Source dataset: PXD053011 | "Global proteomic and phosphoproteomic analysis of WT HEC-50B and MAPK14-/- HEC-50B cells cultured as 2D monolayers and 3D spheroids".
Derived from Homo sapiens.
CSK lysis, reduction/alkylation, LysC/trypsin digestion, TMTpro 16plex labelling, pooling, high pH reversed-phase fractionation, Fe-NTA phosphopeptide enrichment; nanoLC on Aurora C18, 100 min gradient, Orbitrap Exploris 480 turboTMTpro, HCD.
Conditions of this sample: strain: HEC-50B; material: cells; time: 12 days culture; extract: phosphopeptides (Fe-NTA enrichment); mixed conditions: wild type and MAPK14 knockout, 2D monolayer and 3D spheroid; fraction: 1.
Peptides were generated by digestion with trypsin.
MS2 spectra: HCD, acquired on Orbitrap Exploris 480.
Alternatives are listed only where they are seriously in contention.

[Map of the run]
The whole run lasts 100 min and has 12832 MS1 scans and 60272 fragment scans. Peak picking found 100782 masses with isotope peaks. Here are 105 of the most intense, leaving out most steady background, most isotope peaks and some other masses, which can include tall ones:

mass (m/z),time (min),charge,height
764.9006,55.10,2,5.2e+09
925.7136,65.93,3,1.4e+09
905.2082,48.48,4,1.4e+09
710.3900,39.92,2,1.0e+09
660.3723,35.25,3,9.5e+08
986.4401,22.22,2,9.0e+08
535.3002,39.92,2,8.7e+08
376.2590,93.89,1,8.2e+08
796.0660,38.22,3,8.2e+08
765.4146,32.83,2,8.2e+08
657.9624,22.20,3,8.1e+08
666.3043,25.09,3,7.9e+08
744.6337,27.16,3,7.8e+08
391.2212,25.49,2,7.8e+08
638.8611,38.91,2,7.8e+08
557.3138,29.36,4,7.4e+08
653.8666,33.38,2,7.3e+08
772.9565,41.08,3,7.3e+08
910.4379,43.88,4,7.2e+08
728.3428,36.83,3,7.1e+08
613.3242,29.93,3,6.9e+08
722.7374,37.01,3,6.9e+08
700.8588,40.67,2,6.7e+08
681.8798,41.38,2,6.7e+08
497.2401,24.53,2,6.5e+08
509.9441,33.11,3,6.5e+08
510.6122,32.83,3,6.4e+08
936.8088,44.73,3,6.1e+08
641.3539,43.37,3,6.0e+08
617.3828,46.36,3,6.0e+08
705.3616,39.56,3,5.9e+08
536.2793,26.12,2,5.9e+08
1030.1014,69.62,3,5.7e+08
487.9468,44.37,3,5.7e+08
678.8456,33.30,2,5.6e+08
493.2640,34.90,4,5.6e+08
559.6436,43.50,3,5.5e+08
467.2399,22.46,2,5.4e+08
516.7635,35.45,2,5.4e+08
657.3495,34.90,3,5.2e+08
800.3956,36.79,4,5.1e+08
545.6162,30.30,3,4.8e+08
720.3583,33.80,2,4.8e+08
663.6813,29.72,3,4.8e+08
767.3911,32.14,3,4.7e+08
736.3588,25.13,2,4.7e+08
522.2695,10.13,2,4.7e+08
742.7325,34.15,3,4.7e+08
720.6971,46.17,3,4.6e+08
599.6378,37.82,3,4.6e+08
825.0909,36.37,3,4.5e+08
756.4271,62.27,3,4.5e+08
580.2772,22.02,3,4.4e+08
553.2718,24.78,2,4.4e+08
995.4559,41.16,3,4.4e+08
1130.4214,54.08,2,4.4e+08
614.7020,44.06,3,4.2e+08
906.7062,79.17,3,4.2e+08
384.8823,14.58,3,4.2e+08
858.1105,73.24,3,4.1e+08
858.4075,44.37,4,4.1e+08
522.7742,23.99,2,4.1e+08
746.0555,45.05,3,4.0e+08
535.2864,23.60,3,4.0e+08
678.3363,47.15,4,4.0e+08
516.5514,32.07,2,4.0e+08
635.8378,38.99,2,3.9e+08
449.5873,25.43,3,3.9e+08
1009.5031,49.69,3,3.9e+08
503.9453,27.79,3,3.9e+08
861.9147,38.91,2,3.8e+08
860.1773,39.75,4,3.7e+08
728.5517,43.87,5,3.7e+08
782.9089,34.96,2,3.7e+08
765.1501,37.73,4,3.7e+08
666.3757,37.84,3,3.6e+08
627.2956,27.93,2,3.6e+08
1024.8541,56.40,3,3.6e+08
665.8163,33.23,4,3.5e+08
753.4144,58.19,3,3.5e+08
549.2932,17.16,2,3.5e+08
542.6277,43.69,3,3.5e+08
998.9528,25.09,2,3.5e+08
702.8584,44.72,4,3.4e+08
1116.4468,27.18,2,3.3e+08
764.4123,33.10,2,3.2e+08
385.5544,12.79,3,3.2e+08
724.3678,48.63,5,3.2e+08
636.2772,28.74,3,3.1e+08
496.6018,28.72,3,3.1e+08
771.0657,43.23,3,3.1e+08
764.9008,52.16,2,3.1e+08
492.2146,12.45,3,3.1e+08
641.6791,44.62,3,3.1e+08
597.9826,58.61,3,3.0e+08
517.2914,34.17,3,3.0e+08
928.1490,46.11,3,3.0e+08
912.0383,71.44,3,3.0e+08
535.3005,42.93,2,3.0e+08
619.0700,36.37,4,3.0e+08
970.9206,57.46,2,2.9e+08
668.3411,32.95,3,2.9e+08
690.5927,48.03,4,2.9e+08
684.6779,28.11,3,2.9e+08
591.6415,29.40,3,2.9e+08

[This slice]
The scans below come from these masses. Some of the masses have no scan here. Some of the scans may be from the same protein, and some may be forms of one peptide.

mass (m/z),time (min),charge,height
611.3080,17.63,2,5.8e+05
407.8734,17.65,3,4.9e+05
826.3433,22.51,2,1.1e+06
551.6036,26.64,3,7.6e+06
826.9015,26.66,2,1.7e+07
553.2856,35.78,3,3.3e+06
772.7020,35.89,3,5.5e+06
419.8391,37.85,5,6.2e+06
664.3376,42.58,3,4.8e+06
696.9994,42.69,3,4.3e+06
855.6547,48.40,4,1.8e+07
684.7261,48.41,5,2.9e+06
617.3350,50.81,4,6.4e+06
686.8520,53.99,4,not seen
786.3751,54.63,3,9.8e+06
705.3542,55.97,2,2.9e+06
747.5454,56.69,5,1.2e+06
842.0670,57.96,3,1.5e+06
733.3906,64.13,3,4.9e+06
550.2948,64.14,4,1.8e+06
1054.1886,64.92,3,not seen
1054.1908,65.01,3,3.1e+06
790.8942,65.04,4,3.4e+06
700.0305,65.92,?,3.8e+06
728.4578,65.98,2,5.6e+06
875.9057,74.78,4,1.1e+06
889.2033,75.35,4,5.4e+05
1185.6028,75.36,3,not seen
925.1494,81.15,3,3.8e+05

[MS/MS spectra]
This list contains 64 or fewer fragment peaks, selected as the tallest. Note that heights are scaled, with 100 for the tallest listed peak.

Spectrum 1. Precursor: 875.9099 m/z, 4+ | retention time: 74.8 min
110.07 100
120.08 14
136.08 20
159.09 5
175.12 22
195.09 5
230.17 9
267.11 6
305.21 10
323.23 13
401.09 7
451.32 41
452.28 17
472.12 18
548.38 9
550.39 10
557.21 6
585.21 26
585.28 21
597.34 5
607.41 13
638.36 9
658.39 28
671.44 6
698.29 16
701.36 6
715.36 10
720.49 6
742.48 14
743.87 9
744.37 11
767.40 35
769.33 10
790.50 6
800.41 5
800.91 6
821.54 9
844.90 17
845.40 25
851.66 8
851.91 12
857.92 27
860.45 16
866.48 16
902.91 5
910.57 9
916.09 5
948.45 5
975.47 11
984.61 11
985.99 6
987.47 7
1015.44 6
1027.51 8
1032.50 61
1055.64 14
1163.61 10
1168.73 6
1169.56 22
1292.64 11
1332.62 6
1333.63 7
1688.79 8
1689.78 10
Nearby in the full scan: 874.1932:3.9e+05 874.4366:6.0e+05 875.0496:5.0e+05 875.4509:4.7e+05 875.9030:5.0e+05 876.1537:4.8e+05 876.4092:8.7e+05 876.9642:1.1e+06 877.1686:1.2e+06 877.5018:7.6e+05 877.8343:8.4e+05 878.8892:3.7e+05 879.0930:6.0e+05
Sequences that fit:
1. [TMTpro]-FWEVIS[Phospho]DEHGIDPTGTYHGDSDLQLER | 90%
Protein: Tubulin beta-4B chain (TUBB4B, P68371) (or a close relative)
Peak identities: 110.07 [imm H] | 120.08 [imm F] | 136.08 [imm Y] | 159.09 [imm W] | 175.12 [y1] | 195.09 [internal HG] | 267.11 [internal EH] | 305.21 [cleaved tag] | 452.28 [b1] | 585.28 [y10(2+)] | 638.36 [b2] | 658.39 [y5] | 715.36 [b9-H3PO4(2+)] | 743.87 [b10-H3PO4(2+)] | 744.37 [b10-H3PO4(2+) 13C] | 767.40 [b3] | 800.41 [b11-H3PO4(2+)] | 800.91 [b11-H3PO4(2+) 13C] | 844.90 [y15(2+)] | 845.40 [y15(2+) 13C] | 857.92 [b12-H3PO4(2+)] | 860.45 [y7] | 866.48 [b4] | 975.47 [y8] | 987.47 [y18(2+)] | 1032.50 [y9] | 1163.61 [b7-H3PO4] | 1169.56 [y10] | 1292.64 [b8-H3PO4] | 1332.62 [y11] | 1333.63 [y11 13C] | 1688.79 [y15] | 1689.78 [y15 13C]

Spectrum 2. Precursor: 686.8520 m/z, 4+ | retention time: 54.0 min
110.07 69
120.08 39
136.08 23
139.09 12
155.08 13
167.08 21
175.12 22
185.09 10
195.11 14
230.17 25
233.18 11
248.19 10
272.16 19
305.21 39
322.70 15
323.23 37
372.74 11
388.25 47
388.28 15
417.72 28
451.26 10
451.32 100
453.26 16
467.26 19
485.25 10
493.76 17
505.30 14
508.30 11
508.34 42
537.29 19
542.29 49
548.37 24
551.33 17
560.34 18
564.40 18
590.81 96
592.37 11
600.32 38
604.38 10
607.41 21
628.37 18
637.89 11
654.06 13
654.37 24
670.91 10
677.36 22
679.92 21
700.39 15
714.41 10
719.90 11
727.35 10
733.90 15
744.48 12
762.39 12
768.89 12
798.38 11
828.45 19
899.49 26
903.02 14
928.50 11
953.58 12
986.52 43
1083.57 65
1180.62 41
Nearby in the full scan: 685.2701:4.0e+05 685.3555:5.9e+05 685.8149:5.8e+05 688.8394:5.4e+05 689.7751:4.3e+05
Sequences that fit:
1. [TMTpro]-T[Phospho]PK[TMTpro]DS[Phospho]PGIPPSAGAHQLFR | 99%
Protein: Ribosomal protein S6 kinase alpha-1 (RPS6KA1, Q15418)
Peak identities: 110.07 [imm H] | 120.08 [imm F] | 175.12 [y1] | 305.21 [cleaved tag] | 485.25 [y9-NH3(2+)] | 493.76 [y9(2+)] | 508.30 [b3(2+)] | 542.29 [y10(2+)] | 590.81 [y11(2+)] | 600.32 [b5-H3PO4(2+)] | 677.36 [b7-H3PO4(2+)] | 700.39 [y5] | 733.90 [b8-H3PO4(2+)] | 828.45 [y7] | 899.49 [y8] | 986.52 [y9] | 1083.57 [y10] | 1180.62 [y11]

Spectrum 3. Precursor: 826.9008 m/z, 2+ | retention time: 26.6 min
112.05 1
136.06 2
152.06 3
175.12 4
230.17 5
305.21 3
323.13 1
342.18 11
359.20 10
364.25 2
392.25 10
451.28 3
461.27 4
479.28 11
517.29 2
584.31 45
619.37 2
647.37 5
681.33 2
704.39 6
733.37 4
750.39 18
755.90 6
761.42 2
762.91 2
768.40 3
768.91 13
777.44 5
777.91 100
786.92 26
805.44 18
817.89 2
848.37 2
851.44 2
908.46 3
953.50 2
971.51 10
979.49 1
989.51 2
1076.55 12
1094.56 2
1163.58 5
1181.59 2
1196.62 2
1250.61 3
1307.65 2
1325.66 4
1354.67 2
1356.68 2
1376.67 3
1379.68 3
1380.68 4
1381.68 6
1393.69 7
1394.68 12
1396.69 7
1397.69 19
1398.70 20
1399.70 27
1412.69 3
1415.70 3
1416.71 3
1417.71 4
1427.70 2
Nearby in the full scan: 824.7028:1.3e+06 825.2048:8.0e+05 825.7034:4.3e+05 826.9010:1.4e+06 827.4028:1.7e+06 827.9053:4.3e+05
Sequences that fit:
1. [TMTpro]-SSPAGTPS[Phospho]PQPSR | 99%
Protein: Serine/threonine-protein kinase Sgk2 (SGK2, Q9HBY8)
Peak identities: 175.12 [y1] | 305.21 [cleaved tag] | 342.18 [y3-NH3] | 359.20 [y3] | 364.25 [a1] | 392.25 [b1] | 451.28 [a2] | 461.27 [b2-H2O] | 479.28 [b2] | 584.31 [y5] | 619.37 [a4] | 647.37 [b4] | 704.39 [b5] | 750.39 [y7-H3PO4] | 777.44 [a6] | 777.91 [precursor-H3PO4(2+)] | 805.44 [b6] | 817.89 [precursor-H2O(2+)] | 848.37 [y7] | 851.44 [y8-H3PO4] | 908.46 [y9-H3PO4] | 971.51 [b8-H3PO4] | 979.49 [y10-H3PO4] | 1076.55 [y11-H3PO4] | 1163.58 [y12-H3PO4] | 1196.62 [b10-H3PO4]

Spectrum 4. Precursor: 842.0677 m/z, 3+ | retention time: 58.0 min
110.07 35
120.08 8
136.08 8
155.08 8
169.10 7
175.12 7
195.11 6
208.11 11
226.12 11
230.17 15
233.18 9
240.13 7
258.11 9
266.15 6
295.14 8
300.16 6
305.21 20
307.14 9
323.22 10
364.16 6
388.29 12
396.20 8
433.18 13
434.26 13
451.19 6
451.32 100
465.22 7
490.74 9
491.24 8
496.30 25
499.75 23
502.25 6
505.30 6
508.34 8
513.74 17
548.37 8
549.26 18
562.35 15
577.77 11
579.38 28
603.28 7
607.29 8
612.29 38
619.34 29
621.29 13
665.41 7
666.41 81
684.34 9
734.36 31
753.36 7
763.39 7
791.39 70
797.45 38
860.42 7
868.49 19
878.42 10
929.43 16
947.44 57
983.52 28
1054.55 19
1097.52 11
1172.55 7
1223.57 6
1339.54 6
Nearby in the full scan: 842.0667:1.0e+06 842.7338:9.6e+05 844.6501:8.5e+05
Sequences that fit:
1. [TMTpro]-EANN[Deamidated]GS[Phospho]SPAGSLADAMSQK[TMTpro] | 90%
Protein: Signal transducer and activator of transcription 5B (STAT5B, P51692)
Peak identities: 169.10 [internal PA] | 226.12 [internal PAG] | 258.11 [internal ADA] | 300.16 [internal LAD] | 305.21 [cleaved tag] | 434.26 [b1] | 451.32 [y1] | 505.30 [b2] | 562.35 [y2-NH3] | 579.38 [y2] | 619.34 [b3] | 666.41 [y3] | 734.36 [b4] | 763.39 [a5] | 791.39 [b5] | 797.45 [y4] | 868.49 [y5] | 947.44 [b7-H3PO4] | 983.52 [y6] | 1054.55 [y7] | 1172.55 [b10-H3PO4] | 1339.54 [b11-H2O]

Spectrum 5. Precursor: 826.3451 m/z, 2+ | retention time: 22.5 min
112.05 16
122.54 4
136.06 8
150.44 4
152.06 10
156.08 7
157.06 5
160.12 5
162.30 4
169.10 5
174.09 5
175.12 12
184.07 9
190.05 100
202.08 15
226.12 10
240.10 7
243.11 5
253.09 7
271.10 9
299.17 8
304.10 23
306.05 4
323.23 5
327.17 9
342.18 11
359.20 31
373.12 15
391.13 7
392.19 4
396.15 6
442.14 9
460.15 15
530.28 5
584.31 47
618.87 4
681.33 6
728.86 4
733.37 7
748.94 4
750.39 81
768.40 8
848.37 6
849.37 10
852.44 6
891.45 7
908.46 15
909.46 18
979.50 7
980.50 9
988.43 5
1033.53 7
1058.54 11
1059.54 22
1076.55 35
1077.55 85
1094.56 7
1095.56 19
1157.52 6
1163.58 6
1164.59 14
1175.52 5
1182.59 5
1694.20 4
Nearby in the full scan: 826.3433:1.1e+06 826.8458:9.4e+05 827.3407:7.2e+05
Compared with scan 3, the neutral mass is about 1.11 Da lighter. Shared peaks include scan 3's y1, y3, y5 and y7. Moved by the same mass: that scan's b1 to 391.13 (b3 here).
Sequences that fit:
1. [Acetyl]-M[Oxidation]NSSPAGTPS[Phospho]PQPSR | 90%
2. [Acetyl]-M[Oxidation]NSSPAGT[Phospho]PSPQPSR | 5%
Localization is not certain.
Protein: Serine/threonine-protein kinase Sgk2 (SGK2, Q9HBY8)
Peak identities, taking the likeliest candidate: 169.10 [internal PA] | 174.09 [internal NS-CO] | 175.12 [y1] | 184.07 [internal NS-H2O] | 190.05 [b1] | 202.08 [internal NS] | 226.12 [internal PQ] | 240.10 [b2-CH4SO] | 304.10 [b2] | 327.17 [internal PAGT] | 342.18 [y3-NH3] | 359.20 [y3] | 373.12 [b3-H2O] | 391.13 [b3] | 460.15 [b4-H2O] | 584.31 [y5] | 750.39 [y7-H3PO4] | 848.37 [y7] | 908.46 [y9-H3PO4] | 979.50 [y10-H3PO4] | 988.43 [y9-H2O] | 1076.55 [y11-H3PO4] | 1163.58 [y12-H3PO4]

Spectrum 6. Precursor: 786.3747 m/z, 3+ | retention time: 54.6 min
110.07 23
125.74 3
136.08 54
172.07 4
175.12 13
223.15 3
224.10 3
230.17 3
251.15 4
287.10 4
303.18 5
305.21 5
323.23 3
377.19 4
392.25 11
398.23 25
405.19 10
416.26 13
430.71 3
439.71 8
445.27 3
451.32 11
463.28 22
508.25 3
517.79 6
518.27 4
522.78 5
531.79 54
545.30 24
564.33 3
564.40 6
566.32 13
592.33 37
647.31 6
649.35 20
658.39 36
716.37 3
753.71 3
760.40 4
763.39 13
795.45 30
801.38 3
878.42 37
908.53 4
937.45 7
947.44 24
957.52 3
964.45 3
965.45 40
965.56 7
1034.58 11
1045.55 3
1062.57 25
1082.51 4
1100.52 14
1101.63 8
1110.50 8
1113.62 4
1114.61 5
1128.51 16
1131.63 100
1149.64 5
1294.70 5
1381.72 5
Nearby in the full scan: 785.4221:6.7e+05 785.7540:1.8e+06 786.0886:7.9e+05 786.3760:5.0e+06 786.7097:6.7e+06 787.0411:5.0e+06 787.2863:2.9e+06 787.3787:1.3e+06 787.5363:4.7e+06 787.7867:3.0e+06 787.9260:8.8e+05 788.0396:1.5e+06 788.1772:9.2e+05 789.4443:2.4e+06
Sequences that fit:
1. [TMTpro]-SAEGNDSYPS[Phospho]GIHLELQR | 99%
Protein: Sulfate transporter (SLC26A2, P50443)
Peak identities: 110.07 [imm H] | 136.08 [imm Y] | 172.07 [internal GN] | 175.12 [y1] | 223.15 [internal IH-CO] | 251.15 [internal IH] | 287.10 [internal GND] | 303.18 [y2] | 305.21 [cleaved tag] | 392.25 [b1] | 398.23 [y6(2+)] | 416.26 [y3] | 445.27 [b2-H2O] | 463.28 [b2] | 517.79 [y9-H3PO4(2+)] | 545.30 [y4] | 564.33 [a3] | 566.32 [y10-H3PO4(2+)] | 592.33 [b3] | 649.35 [b4] | 658.39 [y5] | 753.71 [precursor-H3PO4(3+)] | 763.39 [b5] | 795.45 [y6] | 801.38 [b13-H3PO4(2+)] | 878.42 [b6] | 908.53 [y7] | 937.45 [a7] | 947.44 [b7-H2O] | 965.45 [b7] | 965.56 [y8] | 1034.58 [y9-H3PO4] | 1100.52 [a8] | 1110.50 [b8-H2O] | 1128.51 [b8] | 1131.63 [y10-H3PO4] | 1294.70 [y11-H3PO4] | 1381.72 [y12-H3PO4]

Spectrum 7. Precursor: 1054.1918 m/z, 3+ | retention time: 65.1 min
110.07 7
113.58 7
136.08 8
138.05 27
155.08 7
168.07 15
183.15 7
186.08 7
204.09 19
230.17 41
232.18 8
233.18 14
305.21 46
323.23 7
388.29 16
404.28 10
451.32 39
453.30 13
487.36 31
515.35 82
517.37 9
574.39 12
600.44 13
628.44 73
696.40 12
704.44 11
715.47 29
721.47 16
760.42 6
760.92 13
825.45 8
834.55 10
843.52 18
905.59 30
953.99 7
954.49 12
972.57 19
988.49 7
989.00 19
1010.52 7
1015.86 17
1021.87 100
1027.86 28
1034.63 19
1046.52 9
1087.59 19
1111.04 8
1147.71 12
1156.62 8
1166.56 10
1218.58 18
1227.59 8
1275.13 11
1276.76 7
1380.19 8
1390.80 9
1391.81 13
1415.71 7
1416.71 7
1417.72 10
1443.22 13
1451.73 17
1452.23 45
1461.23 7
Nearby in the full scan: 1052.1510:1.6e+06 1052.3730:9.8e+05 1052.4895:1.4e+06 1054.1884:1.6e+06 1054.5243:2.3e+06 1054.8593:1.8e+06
Sequences that fit:
1. [TMTpro]-PLLSQEDS[Phospho]EEEENELEAINRK[TMTpro] | 99%
Protein: Isoform 2 of Kinesin-like protein KIF13A (KIF13A, Q9H1H9-2) (or a close relative)
Peak identities: 305.21 [cleaved tag] | 451.32 [y1] | 453.30 [y5(2+)] | 487.36 [a2] | 515.35 [b2] | 600.44 [a3] | 628.44 [b3] | 704.44 [y3-NH3] | 715.47 [b4] | 721.47 [y3] | 760.42 [y10(2+)] | 834.55 [y4] | 843.52 [b5] | 905.59 [y5] | 953.99 [y13(2+)] | 954.49 [y13(2+) 13C] | 972.57 [b6] | 988.49 [y14-H3PO4(2+)] | 1034.63 [y6] | 1087.59 [b7] | 1147.71 [y7] | 1156.62 [b8-H3PO4] | 1276.76 [y8] | 1390.80 [y9] | 1391.81 [y9 13C]

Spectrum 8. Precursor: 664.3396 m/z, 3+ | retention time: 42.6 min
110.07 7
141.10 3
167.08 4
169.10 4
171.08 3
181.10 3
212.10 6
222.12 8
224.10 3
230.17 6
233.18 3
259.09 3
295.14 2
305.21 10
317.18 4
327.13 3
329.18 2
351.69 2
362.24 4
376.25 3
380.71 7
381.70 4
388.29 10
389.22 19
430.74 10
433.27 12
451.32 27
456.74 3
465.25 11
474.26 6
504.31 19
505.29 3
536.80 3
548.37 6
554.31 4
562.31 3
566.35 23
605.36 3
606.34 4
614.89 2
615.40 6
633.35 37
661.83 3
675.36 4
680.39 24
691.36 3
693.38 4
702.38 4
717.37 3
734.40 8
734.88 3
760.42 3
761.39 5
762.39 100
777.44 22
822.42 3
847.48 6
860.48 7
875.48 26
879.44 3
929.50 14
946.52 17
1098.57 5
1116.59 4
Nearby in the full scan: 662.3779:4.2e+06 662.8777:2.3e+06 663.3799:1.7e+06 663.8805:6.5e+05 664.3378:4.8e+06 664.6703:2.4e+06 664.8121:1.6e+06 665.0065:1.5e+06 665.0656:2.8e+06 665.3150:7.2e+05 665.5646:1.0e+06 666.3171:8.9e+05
Sequences that fit:
1. [TMTpro]-GAAEELAST[Phospho]PNDK[TMTpro] | 95%
Protein: Protein FAM117A (FAM117A, Q9C073)
Peak identities: 212.10 [internal PN] | 259.09 [internal EE] | 305.21 [cleaved tag] | 327.13 [internal PND] | 362.24 [b1] | 380.71 [y4-NH3(2+)] | 389.22 [y4(2+)] | 430.74 [y5-H3PO4(2+)] | 433.27 [b2] | 451.32 [y1] | 474.26 [y6-H3PO4(2+)] | 504.31 [b3] | 566.35 [y2] | 605.36 [a4] | 633.35 [b4] | 680.39 [y3] | 734.40 [a5] | 760.42 [y4-NH3] | 762.39 [b5] | 777.44 [y4] | 847.48 [a6] | 860.48 [y5-H3PO4] | 875.48 [b6] | 946.52 [b7] | 1116.59 [b9-H3PO4]

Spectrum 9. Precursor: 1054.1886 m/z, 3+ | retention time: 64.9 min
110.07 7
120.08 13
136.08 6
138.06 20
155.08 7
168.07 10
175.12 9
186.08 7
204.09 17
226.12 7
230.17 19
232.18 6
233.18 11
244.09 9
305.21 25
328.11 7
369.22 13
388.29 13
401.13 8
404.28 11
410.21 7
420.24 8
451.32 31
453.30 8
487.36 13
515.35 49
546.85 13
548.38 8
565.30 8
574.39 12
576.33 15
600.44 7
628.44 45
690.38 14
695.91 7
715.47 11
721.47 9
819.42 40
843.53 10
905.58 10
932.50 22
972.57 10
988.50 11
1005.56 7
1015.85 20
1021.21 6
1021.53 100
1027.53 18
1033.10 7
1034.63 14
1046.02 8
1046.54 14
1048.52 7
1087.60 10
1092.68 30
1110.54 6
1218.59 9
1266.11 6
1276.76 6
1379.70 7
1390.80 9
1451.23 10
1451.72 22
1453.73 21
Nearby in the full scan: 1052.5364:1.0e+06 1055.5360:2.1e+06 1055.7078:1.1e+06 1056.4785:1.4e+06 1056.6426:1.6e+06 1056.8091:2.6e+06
The same precursor as scan 7 and at about the same time. The peaks in common include that scan's b7, y1, y3, y5, y5(2+), y6, y8 and y9.
Sequences that fit:
1. [TMTpro]-PLLSQEDS[Phospho]EEEENELEAINRK[TMTpro] | 99%
Protein: Isoform 2 of Kinesin-like protein KIF13A (KIF13A, Q9H1H9-2) (or a close relative)
Peak identities: 244.09 [internal EN] | 305.21 [cleaved tag] | 451.32 [y1] | 453.30 [y5(2+)] | 487.36 [a2] | 515.35 [b2] | 600.44 [a3] | 628.44 [b3] | 695.91 [y9(2+)] | 715.47 [b4] | 721.47 [y3] | 843.53 [b5] | 905.58 [y5] | 972.57 [b6] | 988.50 [y14-H3PO4(2+)] | 1021.53 [precursor-H3PO4(3+)] | 1034.63 [y6] | 1046.02 [y15-H3PO4(2+)] | 1048.52 [precursor-NH3(3+)] | 1087.60 [b7] | 1110.54 [y16-H3PO4(2+)] | 1276.76 [y8] | 1390.80 [y9]

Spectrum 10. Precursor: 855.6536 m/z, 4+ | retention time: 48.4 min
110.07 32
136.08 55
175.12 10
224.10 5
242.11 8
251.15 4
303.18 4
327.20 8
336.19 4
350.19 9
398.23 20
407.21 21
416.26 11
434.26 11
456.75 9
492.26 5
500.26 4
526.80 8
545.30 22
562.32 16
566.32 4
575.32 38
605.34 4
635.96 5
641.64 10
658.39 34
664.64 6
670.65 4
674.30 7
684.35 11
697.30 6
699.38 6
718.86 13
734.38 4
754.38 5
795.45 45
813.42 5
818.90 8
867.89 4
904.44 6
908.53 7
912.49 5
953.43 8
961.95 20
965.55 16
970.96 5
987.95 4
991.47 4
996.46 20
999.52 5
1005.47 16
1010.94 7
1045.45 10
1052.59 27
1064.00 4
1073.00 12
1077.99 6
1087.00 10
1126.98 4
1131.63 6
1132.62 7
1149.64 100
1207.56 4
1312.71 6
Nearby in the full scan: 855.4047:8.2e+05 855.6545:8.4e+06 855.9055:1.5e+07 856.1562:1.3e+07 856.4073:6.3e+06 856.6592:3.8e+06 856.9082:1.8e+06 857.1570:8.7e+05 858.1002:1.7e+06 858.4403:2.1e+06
Compared with scan 6, this peptide measures about 1062.48 Da heavier. Recurring here: that scan's y2, y3, y4, y5, y6, y6(2+), y7 and y8.
Sequences that fit:
1. [TMTpro]-EQHNVSPRDS[Phospho]AEGNDSYPSGIHLELQR | 99%
Protein: Sulfate transporter (SLC26A2, P50443)
Peak identities: 110.07 [imm H] | 136.08 [imm Y] | 175.12 [y1] | 224.10 [internal PSG-H2O] | 242.11 [internal PSG] | 251.15 [internal IH] | 303.18 [y2] | 350.19 [b3(2+)] | 398.23 [y6(2+)] | 407.21 [b4(2+)] | 416.26 [y3] | 434.26 [b1] | 456.75 [b5(2+)] | 492.26 [internal PSGIH] | 500.26 [b6(2+)] | 526.80 [y9(2+)] | 545.30 [y4] | 562.32 [b2] | 566.32 [y10-H2O(2+)] | 575.32 [y10(2+)] | 605.34 [internal PSGIHL] | 635.96 [b14(3+)] | 658.39 [y5] | 674.30 [b15(3+)] | 684.35 [b9(2+)] | 699.38 [b3] | 718.86 [b10-H3PO4(2+)] | 754.38 [b11-H3PO4(2+)] | 795.45 [y6] | 813.42 [b4] | 818.90 [b12-H3PO4(2+)] | 867.89 [b12(2+)] | 904.44 [b14-H3PO4(2+)] | 908.53 [y7] | 912.49 [b5] | 961.95 [b15-H3PO4(2+)] | 965.55 [y8] | 999.52 [b6] | 1005.47 [b16-H3PO4(2+)] | 1010.94 [b15(2+)] | 1045.45 [b16-H2O(2+)] | 1052.59 [y9] | 1087.00 [b17-H3PO4(2+)] | 1126.98 [b17-H2O(2+)] | 1131.63 [y10-H2O] | 1132.62 [y10-NH3] | 1149.64 [y10] | 1207.56 [b20-H3PO4(2+)] | 1312.71 [y11]

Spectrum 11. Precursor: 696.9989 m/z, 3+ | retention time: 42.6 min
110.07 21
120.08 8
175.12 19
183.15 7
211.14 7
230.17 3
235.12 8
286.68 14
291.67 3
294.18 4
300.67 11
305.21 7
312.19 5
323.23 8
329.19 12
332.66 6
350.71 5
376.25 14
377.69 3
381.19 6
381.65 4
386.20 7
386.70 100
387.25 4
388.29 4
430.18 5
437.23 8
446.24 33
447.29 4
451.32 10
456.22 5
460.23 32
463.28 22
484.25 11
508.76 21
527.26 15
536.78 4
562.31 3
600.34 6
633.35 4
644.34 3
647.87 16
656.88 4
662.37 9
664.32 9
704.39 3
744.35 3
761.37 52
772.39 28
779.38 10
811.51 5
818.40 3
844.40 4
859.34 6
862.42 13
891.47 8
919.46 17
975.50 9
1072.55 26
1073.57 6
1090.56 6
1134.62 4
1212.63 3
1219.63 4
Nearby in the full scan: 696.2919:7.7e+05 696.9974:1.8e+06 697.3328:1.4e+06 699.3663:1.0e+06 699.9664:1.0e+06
Sequences that fit:
1. [TMTpro]-ASHGDFPLTPHAS[Phospho]PDR | 99%
Protein: Semaphorin-6B (SEMA6B, Q9H3T3)
Peak identities: 110.07 [imm H] | 120.08 [imm F] | 175.12 [y1] | 183.15 [internal PL-CO] | 211.14 [internal PL] | 235.12 [internal PH] | 291.67 [b3-H2O(2+)] | 294.18 [internal PLT-H2O] | 300.67 [b3(2+)] | 305.21 [cleaved tag] | 312.19 [internal PLT] | 329.19 [b4(2+)] | 332.66 [y6-H3PO4(2+)] | 376.25 [b1] | 377.69 [b5-H2O(2+)] | 381.19 [y7-H3PO4(2+)] | 381.65 [y6(2+)] | 386.70 [b5(2+)] | 430.18 [y7(2+)] | 456.22 [y4-H3PO4] | 460.23 [b6(2+)] | 463.28 [b2] | 508.76 [b7(2+)] | 527.26 [y5-H3PO4] | 536.78 [y10-H3PO4(2+)] | 600.34 [b3] | 664.32 [y6-H3PO4] | 761.37 [y7-H3PO4] | 772.39 [b5] | 859.34 [y7] | 862.42 [y8-H3PO4] | 891.47 [a6] | 919.46 [b6] | 975.50 [y9-H3PO4] | 1072.55 [y10-H3PO4] | 1212.63 [b9-H2O] | 1219.63 [y11-H3PO4]

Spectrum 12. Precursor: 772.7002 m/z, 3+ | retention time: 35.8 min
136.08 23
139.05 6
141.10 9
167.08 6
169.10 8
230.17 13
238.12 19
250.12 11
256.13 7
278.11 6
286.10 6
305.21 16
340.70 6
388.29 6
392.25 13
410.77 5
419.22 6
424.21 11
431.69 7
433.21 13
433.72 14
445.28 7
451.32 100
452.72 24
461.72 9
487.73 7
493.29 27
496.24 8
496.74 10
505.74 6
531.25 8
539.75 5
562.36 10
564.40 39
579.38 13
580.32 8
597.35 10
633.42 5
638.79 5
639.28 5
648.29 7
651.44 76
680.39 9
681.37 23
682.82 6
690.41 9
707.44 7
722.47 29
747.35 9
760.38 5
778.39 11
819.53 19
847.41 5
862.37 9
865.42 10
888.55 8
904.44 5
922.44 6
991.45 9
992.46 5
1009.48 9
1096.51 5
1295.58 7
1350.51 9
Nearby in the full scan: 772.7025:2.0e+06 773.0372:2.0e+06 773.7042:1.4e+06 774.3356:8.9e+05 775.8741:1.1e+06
Sequences that fit:
1. [TMTpro]-EDNPSGHT[Phospho]YTLVS[Phospho]K[TMTpro] | 15%
2. [TMTpro]-EDNPSGHTY[Phospho]TLVS[Phospho]K[TMTpro] | 15%
3. [TMTpro]-EDNPSGHTYT[Phospho]LVS[Phospho]K[TMTpro] | 10%
4. [TMTpro]-EDNPSGHT[Phospho]YT[Phospho]LVSK[TMTpro] | 5%
Localization is not certain.
Protein: Melanoma-associated antigen B1 (MAGEB1, P43366), if the peptide is right
Peak identities, taking the likeliest candidate: 136.08 [imm Y] | 305.21 [cleaved tag] | 451.32 [y1] | 760.38 [b4] | 778.39 [y11-H3PO4(2+)] | 847.41 [b5] | 904.44 [b6]

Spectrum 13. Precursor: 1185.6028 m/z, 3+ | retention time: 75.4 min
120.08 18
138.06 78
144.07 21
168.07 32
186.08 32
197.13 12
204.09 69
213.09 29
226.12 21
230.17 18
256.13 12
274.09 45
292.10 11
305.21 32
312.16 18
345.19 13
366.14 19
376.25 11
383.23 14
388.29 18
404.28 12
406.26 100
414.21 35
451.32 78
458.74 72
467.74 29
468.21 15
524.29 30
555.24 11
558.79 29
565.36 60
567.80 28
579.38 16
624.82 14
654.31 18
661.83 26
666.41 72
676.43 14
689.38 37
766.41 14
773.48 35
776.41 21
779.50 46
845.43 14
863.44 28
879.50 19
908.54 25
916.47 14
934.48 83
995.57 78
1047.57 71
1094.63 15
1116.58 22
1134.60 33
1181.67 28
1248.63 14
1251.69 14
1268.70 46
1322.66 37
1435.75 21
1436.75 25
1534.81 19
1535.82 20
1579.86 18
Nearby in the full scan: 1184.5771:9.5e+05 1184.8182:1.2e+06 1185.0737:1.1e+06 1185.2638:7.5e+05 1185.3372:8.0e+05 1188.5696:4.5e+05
Sequences that fit:
1. [TMTpro]-TPGESSAISMGIVSVSS[Phospho]PDVSSVSELTNK[TMTpro] via the M+1 peak | 75%
2. [TMTpro]-TPGESSAISMGIVSVS[Phospho]SPDVSSVSELTNK[TMTpro] via the M+1 peak | 15%
3. [TMTpro]-TPGESSAISMGIVS[Phospho]VSSPDVSSVSELTNK[TMTpro] via the M+1 peak | 10%
Localization is not certain.
Protein: E3 ubiquitin-protein ligase HECTD1 (HECTD1, Q9ULT8)
Peak identities, taking the likeliest candidate: 213.09 [internal PD] | 305.21 [cleaved tag] | 312.16 [internal PDV] | 406.26 [b1] | 451.32 [y1] | 565.36 [y2] | 666.41 [y3] | 689.38 [b4] | 776.41 [b5] | 779.50 [y4] | 845.43 [b6-H2O] | 863.44 [b6] | 908.54 [y5] | 916.47 [b7-H2O] | 934.48 [b7] | 995.57 [y6] | 1047.57 [b8] | 1094.63 [y7] | 1134.60 [b9] | 1181.67 [y8] | 1251.69 [y9-NH3] | 1268.70 [y9] | 1322.66 [b11] | 1435.75 [b12] | 1436.75 [b12 13C] | 1534.81 [b13] | 1535.82 [b13 13C] | 1579.86 [y12]

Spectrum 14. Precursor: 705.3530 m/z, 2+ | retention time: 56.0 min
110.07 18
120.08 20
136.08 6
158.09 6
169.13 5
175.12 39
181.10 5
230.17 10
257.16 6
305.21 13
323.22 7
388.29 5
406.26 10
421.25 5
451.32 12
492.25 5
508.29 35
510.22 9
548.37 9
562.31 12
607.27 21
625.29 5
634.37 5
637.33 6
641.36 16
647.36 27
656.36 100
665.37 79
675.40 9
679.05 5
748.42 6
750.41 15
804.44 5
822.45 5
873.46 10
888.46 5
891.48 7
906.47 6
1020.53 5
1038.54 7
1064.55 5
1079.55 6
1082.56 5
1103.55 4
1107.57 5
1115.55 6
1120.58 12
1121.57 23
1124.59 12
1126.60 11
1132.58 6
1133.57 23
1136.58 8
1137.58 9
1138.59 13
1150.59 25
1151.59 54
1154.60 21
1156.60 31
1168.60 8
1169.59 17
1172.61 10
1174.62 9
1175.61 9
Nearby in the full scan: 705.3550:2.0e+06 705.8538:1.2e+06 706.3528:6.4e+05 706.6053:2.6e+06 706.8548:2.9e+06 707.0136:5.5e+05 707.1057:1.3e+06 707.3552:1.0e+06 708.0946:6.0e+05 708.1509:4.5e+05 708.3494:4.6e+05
Sequences that fit:
1. [TMTpro]-TSS[Phospho]LESFVR | 65%
2. [TMTpro]-TS[Phospho]SLESFVR | 35%
Localization is not certain.
Protein: E3 ubiquitin-protein ligase HECTD1 (HECTD1, Q9ULT8)
Peak identities, taking the likeliest candidate: 120.08 [imm F] | 158.09 [y1-NH3] | 175.12 [y1] | 257.16 [y2-NH3] | 305.21 [cleaved tag] | 406.26 [b1] | 421.25 [y3] | 508.29 [y4] | 562.31 [b3-H3PO4] | 637.33 [y5] | 656.36 [precursor-H3PO4(2+)] | 675.40 [b4-H3PO4] | 750.41 [y6] | 804.44 [b5-H3PO4] | 891.48 [b6-H3PO4] | 906.47 [y8-H3PO4] | 1038.54 [b7-H3PO4]

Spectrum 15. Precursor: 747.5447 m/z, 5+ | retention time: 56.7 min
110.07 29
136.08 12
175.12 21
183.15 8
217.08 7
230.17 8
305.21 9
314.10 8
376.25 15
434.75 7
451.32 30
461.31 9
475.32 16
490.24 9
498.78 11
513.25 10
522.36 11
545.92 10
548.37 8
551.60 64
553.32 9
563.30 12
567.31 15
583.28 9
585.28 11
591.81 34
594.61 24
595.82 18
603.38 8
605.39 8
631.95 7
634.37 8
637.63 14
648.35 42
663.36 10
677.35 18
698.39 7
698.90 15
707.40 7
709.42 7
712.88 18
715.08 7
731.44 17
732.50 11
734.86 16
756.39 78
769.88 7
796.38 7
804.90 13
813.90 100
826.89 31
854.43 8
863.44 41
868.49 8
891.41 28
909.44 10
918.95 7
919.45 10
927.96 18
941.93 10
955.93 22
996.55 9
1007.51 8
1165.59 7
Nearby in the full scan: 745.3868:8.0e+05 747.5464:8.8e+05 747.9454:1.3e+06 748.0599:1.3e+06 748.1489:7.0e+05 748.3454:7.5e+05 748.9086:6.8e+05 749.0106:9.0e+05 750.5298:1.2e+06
Sequences that fit:
1. [TMTpro]-AVQQHQHGYDS[Phospho]DEEVDSELGTWEHQLRR | 95%
Protein: SURP and G-patch domain-containing protein 1 (SUGP1, Q8IWZ8)
Peak identities: 110.07 [imm H] | 136.08 [imm Y] | 175.12 [y1] | 217.08 [internal SE] | 305.21 [cleaved tag] | 376.25 [b1] | 434.75 [b5(2+)] | 475.32 [b2] | 490.24 [b10(3+)] | 498.78 [b6(2+)] | 563.30 [y8(2+)] | 567.31 [b7(2+)] | 591.81 [y9(2+)] | 595.82 [b8(2+)] | 603.38 [b3] | 648.35 [y10(2+)] | 677.35 [b9(2+)] | 709.42 [y5] | 712.88 [y11(2+)] | 731.44 [b4] | 734.86 [b10(2+)] | 756.39 [y12(2+)] | 804.90 [y13-H2O(2+)] | 813.90 [y13(2+)] | 826.89 [b12-H3PO4(2+)] | 854.43 [y14-H2O(2+)] | 863.44 [y14(2+)] | 868.49 [b5] | 891.41 [b13-H3PO4(2+)] | 918.95 [y15-H2O(2+)] | 919.45 [y15-NH3(2+)] | 927.96 [y15(2+)] | 955.93 [b14-H3PO4(2+)] | 996.55 [b6] | 1007.51 [y7-NH3] | 1165.59 [y9-NH3]

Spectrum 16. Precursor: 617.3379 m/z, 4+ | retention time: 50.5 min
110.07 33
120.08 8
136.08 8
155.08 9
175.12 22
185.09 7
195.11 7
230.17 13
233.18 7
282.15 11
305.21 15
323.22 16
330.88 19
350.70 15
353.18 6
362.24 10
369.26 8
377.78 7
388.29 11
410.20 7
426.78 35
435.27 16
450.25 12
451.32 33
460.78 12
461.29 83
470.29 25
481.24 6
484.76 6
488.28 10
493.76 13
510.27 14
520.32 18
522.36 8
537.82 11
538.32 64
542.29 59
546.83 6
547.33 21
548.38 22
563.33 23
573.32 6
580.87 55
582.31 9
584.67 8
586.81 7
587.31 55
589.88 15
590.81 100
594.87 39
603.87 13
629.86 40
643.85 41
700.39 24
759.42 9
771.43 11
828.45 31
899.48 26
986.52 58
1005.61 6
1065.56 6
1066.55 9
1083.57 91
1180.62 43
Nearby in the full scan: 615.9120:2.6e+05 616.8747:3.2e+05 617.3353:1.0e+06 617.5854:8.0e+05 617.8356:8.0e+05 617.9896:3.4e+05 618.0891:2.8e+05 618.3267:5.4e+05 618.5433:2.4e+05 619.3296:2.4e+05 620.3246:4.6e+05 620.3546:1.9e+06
Relative to scan 2, the neutral mass is about 278.06 Da lighter. Recurring here: scan 2's y7, y8, y9, y9(2+), y10, y10(2+), y11 and y11(2+). Moved by the same mass, divided by the ion's charge: that scan's b3(2+) to 369.26 (b1(2+) here).
Sequences that fit:
1. [TMTpro]-K[TMTpro]DS[Phospho]PGIPPSAGAHQLFR | 99%
Protein: Ribosomal protein S6 kinase alpha-1 (RPS6KA1, Q15418)
Peak identities: 110.07 [imm H] | 120.08 [imm F] | 155.08 [internal PG] | 175.12 [y1] | 185.09 [internal PS] | 195.11 [internal PP] | 282.15 [internal PPS] | 305.21 [cleaved tag] | 350.70 [y5(2+)] | 353.18 [internal PPSA] | 369.26 [b1(2+)] | 410.20 [internal PPSAG] | 426.78 [b2(2+)] | 435.27 [y3] | 450.25 [y8(2+)] | 461.29 [b3-H3PO4(2+)] | 481.24 [internal PPSAGA] | 484.76 [y9-H2O(2+)] | 493.76 [y9(2+)] | 510.27 [b3(2+)] | 538.32 [b5-H3PO4(2+)] | 542.29 [y10(2+)] | 563.33 [y4] | 587.31 [b5(2+)] | 590.81 [y11(2+)] | 594.87 [b6-H3PO4(2+)] | 643.85 [b6(2+)] | 700.39 [y5] | 771.43 [y6] | 828.45 [y7] | 899.48 [y8] | 986.52 [y9] | 1065.56 [y10-H2O] | 1066.55 [y10-NH3] | 1083.57 [y10] | 1180.62 [y11]

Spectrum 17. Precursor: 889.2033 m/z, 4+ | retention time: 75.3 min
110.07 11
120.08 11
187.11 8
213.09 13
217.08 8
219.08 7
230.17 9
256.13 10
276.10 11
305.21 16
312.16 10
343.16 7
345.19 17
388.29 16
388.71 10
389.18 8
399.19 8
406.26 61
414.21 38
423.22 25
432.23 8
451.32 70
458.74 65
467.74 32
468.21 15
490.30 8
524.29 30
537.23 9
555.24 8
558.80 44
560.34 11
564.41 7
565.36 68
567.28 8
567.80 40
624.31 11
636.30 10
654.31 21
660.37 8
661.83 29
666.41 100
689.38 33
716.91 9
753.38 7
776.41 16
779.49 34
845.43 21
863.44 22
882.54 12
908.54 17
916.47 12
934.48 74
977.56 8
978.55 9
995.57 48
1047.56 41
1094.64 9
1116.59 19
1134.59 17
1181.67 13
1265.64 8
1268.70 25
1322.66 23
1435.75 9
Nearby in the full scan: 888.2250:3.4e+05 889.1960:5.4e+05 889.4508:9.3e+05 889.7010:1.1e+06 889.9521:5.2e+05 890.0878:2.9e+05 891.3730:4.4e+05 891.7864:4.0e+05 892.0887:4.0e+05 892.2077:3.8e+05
Sequences that fit:
1. [TMTpro]-TPGESSAISMGIVSVSS[Phospho]PDVSSVSELTNK[TMTpro] | 60%
2. [TMTpro]-TPGESSAISMGIVS[Phospho]VSSPDVSSVSELTNK[TMTpro] | 20%
3. [TMTpro]-TPGESSAISMGIVSVS[Phospho]SPDVSSVSELTNK[TMTpro] | 15%
Localization is not certain.
Protein: E3 ubiquitin-protein ligase HECTD1 (HECTD1, Q9ULT8)
Peak identities, taking the likeliest candidate: 187.11 [internal VS] | 213.09 [internal PD] | 217.08 [internal ES] | 219.08 [internal SM] | 276.10 [internal SMG] | 305.21 [cleaved tag] | 312.16 [internal PDV] | 389.18 [internal ISMG] | 399.19 [internal PDVS] | 406.26 [b1] | 451.32 [y1] | 560.34 [b3] | 565.36 [y2] | 666.41 [y3] | 689.38 [b4] | 776.41 [b5] | 779.49 [y4] | 845.43 [b6-H2O] | 863.44 [b6] | 908.54 [y5] | 916.47 [b7-H2O] | 934.48 [b7] | 977.56 [y6-H2O] | 995.57 [y6] | 1047.56 [b8] | 1094.64 [y7] | 1134.59 [b9] | 1181.67 [y8] | 1265.64 [b10] | 1268.70 [y9] | 1322.66 [b11] | 1435.75 [b12]

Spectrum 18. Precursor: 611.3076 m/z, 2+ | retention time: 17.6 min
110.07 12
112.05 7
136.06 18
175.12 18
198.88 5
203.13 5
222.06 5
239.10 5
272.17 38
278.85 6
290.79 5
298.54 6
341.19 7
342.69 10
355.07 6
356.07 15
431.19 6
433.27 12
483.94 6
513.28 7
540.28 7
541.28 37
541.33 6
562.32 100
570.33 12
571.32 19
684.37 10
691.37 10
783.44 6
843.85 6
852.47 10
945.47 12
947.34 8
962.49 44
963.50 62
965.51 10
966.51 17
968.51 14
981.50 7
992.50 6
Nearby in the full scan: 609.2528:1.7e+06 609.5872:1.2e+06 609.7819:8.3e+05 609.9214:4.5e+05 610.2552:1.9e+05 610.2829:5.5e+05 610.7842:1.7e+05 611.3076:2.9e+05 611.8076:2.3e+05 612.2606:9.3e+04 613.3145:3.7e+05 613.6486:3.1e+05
Sequences that fit:
1. [TMTpro]-QHNVS[Phospho]PR | 99%
Protein: Sulfate transporter (SLC26A2, P50443)
Peak identities: 110.07 [imm H] | 175.12 [y1] | 272.17 [y2] | 341.19 [y3-H3PO4] | 433.27 [b1] | 562.32 [precursor-H3PO4(2+)] | 570.33 [b2] | 684.37 [b3] | 691.37 [y6-H3PO4] | 783.44 [b4]

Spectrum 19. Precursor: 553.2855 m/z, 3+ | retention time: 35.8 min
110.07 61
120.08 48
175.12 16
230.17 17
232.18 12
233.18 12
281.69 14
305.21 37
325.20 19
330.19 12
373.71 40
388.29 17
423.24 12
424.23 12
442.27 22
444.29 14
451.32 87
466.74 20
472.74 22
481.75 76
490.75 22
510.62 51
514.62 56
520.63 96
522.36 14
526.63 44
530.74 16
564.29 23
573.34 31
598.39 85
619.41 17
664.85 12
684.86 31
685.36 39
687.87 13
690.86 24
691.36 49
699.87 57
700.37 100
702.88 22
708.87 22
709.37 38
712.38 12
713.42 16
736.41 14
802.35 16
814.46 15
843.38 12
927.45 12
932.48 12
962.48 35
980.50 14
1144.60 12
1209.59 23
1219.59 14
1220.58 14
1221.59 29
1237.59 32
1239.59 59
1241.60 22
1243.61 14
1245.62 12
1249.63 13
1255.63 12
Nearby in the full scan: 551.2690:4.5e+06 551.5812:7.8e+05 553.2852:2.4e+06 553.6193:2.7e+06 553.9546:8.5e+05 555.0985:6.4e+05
Sequences that fit:
1. [TMTpro]-RES[Phospho]STDFK[TMTpro] | 40%
2. [TMTpro]-RESS[Phospho]TDFK[TMTpro] | 10%
Localization is not certain.
Protein: Sulfate transporter (SLC26A2, P50443), if the peptide is right
Peak identities, taking the likeliest candidate: 120.08 [imm F] | 305.21 [cleaved tag] | 330.19 [b3-H3PO4(2+)] | 373.71 [b4-H3PO4(2+)] | 424.23 [b5-H3PO4(2+)] | 451.32 [y1] | 481.75 [b6-H3PO4(2+)] | 520.63 [precursor-H3PO4(3+)] | 530.74 [b6(2+)] | 573.34 [b2-NH3] | 598.39 [y2] | 713.42 [y3] | 814.46 [y4] | 962.48 [b6-H3PO4]

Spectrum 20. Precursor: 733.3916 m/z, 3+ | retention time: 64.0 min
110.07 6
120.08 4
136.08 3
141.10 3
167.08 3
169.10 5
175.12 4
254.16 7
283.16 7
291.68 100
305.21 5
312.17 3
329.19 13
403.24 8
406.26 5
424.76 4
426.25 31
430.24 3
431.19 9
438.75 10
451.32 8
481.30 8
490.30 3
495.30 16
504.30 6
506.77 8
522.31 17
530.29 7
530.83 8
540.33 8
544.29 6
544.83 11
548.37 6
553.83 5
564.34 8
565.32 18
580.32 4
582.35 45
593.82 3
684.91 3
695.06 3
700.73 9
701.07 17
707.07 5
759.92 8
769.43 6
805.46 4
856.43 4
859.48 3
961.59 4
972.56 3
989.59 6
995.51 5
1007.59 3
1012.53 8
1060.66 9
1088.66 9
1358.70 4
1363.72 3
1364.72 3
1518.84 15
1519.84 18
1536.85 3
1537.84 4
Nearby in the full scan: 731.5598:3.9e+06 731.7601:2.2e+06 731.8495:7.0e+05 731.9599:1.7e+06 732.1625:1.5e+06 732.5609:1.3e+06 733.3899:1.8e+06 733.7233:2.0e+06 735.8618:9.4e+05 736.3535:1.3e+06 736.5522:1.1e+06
Sequences that fit:
1. [TMTpro]-RQFS[Phospho]ALVPAFDPRPGR | 99%
Protein: E3 ubiquitin-protein ligase HECTD1 (HECTD1, Q9ULT8)
Peak identities: 120.08 [imm F] | 141.10 [internal PA-CO] | 169.10 [internal PA] | 175.12 [y1] | 254.16 [internal PR] | 283.16 [y5-NH3(2+)] | 291.68 [y5(2+)] | 305.21 [cleaved tag] | 312.17 [y3-NH3] | 329.19 [y3] | 403.24 [b4-H3PO4(2+)] | 431.19 [internal PAFD] | 438.75 [b5-H3PO4(2+)] | 495.30 [b6-H3PO4(2+)] | 506.77 [y9(2+)] | 544.29 [b6(2+)] | 544.83 [b7-H3PO4(2+)] | 565.32 [y5-NH3] | 582.35 [y5] | 593.82 [b7(2+)] | 700.73 [precursor-H3PO4(3+)] | 701.07 [precursor-H3PO4(3+) 13C] | 759.92 [b11-H3PO4(2+)] | 805.46 [b4-H3PO4] | 989.59 [b6-H3PO4] | 995.51 [y9-NH3] | 1012.53 [y9] | 1088.66 [b7-H3PO4] | 1518.84 [b11-H3PO4] | 1519.84 [b11-H3PO4 13C]

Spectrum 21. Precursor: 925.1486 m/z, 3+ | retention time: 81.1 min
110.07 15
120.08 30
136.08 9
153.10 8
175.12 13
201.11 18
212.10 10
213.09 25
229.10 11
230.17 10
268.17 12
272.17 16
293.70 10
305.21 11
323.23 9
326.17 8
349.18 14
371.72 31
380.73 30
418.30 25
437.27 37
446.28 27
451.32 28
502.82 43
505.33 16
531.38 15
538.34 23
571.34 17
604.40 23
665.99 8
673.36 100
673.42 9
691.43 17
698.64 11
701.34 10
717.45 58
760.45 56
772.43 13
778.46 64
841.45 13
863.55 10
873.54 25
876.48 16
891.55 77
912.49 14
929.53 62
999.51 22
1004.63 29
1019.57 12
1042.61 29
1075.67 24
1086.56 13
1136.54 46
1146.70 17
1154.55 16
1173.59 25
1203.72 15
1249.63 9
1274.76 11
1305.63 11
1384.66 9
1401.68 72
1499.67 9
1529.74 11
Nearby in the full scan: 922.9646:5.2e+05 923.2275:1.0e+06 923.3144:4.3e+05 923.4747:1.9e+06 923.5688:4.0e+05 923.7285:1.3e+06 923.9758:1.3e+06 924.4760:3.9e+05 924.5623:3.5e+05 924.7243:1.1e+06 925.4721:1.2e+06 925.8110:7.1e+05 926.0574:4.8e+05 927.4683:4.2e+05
Sequences that fit:
1. [TMTpro]-LSVSSLLAAGAPMSSSAS[Phospho]VPNLSSR | 90%
Protein: E3 ubiquitin-protein ligase HECTD1 (HECTD1, Q9ULT8)
Peak identities: 175.12 [y1] | 201.11 [internal PM-CO] | 212.10 [internal PN] | 229.10 [internal PM] | 305.21 [cleaved tag] | 349.18 [y3] | 418.30 [b1] | 505.33 [b2] | 604.40 [b3] | 673.36 [y6] | 673.42 [b4-H2O] | 691.43 [b4] | 701.34 [y14-H3PO4(2+)] | 760.45 [b5-H2O] | 772.43 [y7] | 778.46 [b5] | 841.45 [y8-H3PO4] | 863.55 [a6] | 873.54 [b6-H2O] | 891.55 [b6] | 912.49 [y9-H3PO4] | 999.51 [y10-H3PO4] | 1004.63 [b7] | 1075.67 [b8] | 1086.56 [y11-H3PO4] | 1146.70 [b9] | 1173.59 [y12-H3PO4] | 1203.72 [b10] | 1274.76 [b11] | 1401.68 [y14-H3PO4] | 1499.67 [y14] | 1529.74 [y16-H3PO4]

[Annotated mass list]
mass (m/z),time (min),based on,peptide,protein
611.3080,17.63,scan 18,[TMTpro]-QHNVS[Phospho]PR,SLC26A2
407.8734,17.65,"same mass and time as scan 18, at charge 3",[TMTpro]-QHNVS[Phospho]PR,SLC26A2
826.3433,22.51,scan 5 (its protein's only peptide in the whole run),[Acetyl]-M[Oxidation]NSSPAGTPS[Phospho]PQPSR (site uncertain),SGK2 (rests on one peptide)
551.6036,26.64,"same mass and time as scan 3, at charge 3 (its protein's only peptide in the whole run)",[TMTpro]-SSPAGTPS[Phospho]PQPSR,SGK2 (rests on one peptide)
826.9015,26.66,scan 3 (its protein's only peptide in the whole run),[TMTpro]-SSPAGTPS[Phospho]PQPSR,SGK2 (rests on one peptide)
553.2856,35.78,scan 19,[TMTpro]-RES[Phospho]STDFK[TMTpro] (only a guess),"SLC26A2, if the peptide is right"
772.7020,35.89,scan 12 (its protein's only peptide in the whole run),[TMTpro]-EDNPSGHT[Phospho]YTLVS[Phospho]K[TMTpro] (only a guess),"MAGEB1, if the peptide is right (rests on one peptide)"
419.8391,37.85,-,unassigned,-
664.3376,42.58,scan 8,[TMTpro]-GAAEELAST[Phospho]PNDK[TMTpro],FAM117A
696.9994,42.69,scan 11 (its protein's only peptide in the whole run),[TMTpro]-ASHGDFPLTPHAS[Phospho]PDR,SEMA6B (rests on one peptide)
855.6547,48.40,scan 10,[TMTpro]-EQHNVSPRDS[Phospho]AEGNDSYPSGIHLELQR,SLC26A2
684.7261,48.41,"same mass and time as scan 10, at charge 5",[TMTpro]-EQHNVSPRDS[Phospho]AEGNDSYPSGIHLELQR,SLC26A2
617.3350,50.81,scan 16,[TMTpro]-K[TMTpro]DS[Phospho]PGIPPSAGAHQLFR,RPS6KA1
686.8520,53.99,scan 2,[TMTpro]-T[Phospho]PK[TMTpro]DS[Phospho]PGIPPSAGAHQLFR,RPS6KA1
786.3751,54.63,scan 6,[TMTpro]-SAEGNDSYPS[Phospho]GIHLELQR,SLC26A2
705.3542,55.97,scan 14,[TMTpro]-TSS[Phospho]LESFVR (site uncertain),HECTD1
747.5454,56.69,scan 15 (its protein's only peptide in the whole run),[TMTpro]-AVQQHQHGYDS[Phospho]DEEVDSELGTWEHQLRR,SUGP1 (rests on one peptide)
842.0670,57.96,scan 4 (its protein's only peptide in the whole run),[TMTpro]-EANN[Deamidated]GS[Phospho]SPAGSLADAMSQK[TMTpro],STAT5B (rests on one peptide)
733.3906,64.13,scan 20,[TMTpro]-RQFS[Phospho]ALVPAFDPRPGR,HECTD1
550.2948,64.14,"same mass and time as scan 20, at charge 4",[TMTpro]-RQFS[Phospho]ALVPAFDPRPGR,HECTD1
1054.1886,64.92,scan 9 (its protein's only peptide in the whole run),[TMTpro]-PLLSQEDS[Phospho]EEEENELEAINRK[TMTpro],KIF13A (or a close relative) (rests on one peptide)
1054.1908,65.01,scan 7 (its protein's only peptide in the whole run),[TMTpro]-PLLSQEDS[Phospho]EEEENELEAINRK[TMTpro],KIF13A (or a close relative) (rests on one peptide)
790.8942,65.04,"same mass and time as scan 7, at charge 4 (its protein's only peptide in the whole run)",[TMTpro]-PLLSQEDS[Phospho]EEEENELEAINRK[TMTpro],KIF13A (or a close relative) (rests on one peptide)
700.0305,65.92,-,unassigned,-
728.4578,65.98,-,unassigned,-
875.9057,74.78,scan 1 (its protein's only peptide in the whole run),[TMTpro]-FWEVIS[Phospho]DEHGIDPTGTYHGDSDLQLER,TUBB4B (or a close relative) (rests on one peptide)
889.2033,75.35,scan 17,[TMTpro]-TPGESSAISMGIVSVSS[Phospho]PDVSSVSELTNK[TMTpro] (site uncertain),HECTD1
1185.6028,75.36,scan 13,[TMTpro]-TPGESSAISMGIVSVSS[Phospho]PDVSSVSELTNK[TMTpro] via the M+1 peak (site uncertain),HECTD1
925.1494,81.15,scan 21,[TMTpro]-LSVSSLLAAGAPMSSSAS[Phospho]VPNLSSR,HECTD1

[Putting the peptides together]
- Scans 2 and 16: 2 peptides of Ribosomal protein S6 kinase alpha-1 (RPS6KA1, Q15418). These scans cover residues 359-377 of its 735 residues.
- Scans 3 and 5: 2 peptides of Serine/threonine-protein kinase Sgk2 (SGK2, Q9HBY8). These scans cover residues 1-15 of its 367 residues.
- Scans 6, 10 and 18: 3 peptides of Sulfate transporter (SLC26A2, P50443). These scans cover residues 7-33 of its 739 residues. Scan 19 may belong here too.
- Scans 13, 14, 17, 20 and 21: 4 peptides of E3 ubiquitin-protein ligase HECTD1 (HECTD1, Q9ULT8). These scans cover residues 1472-1500, 1516-1540, 1542-1550 and 1769-1784 of its 2610 residues.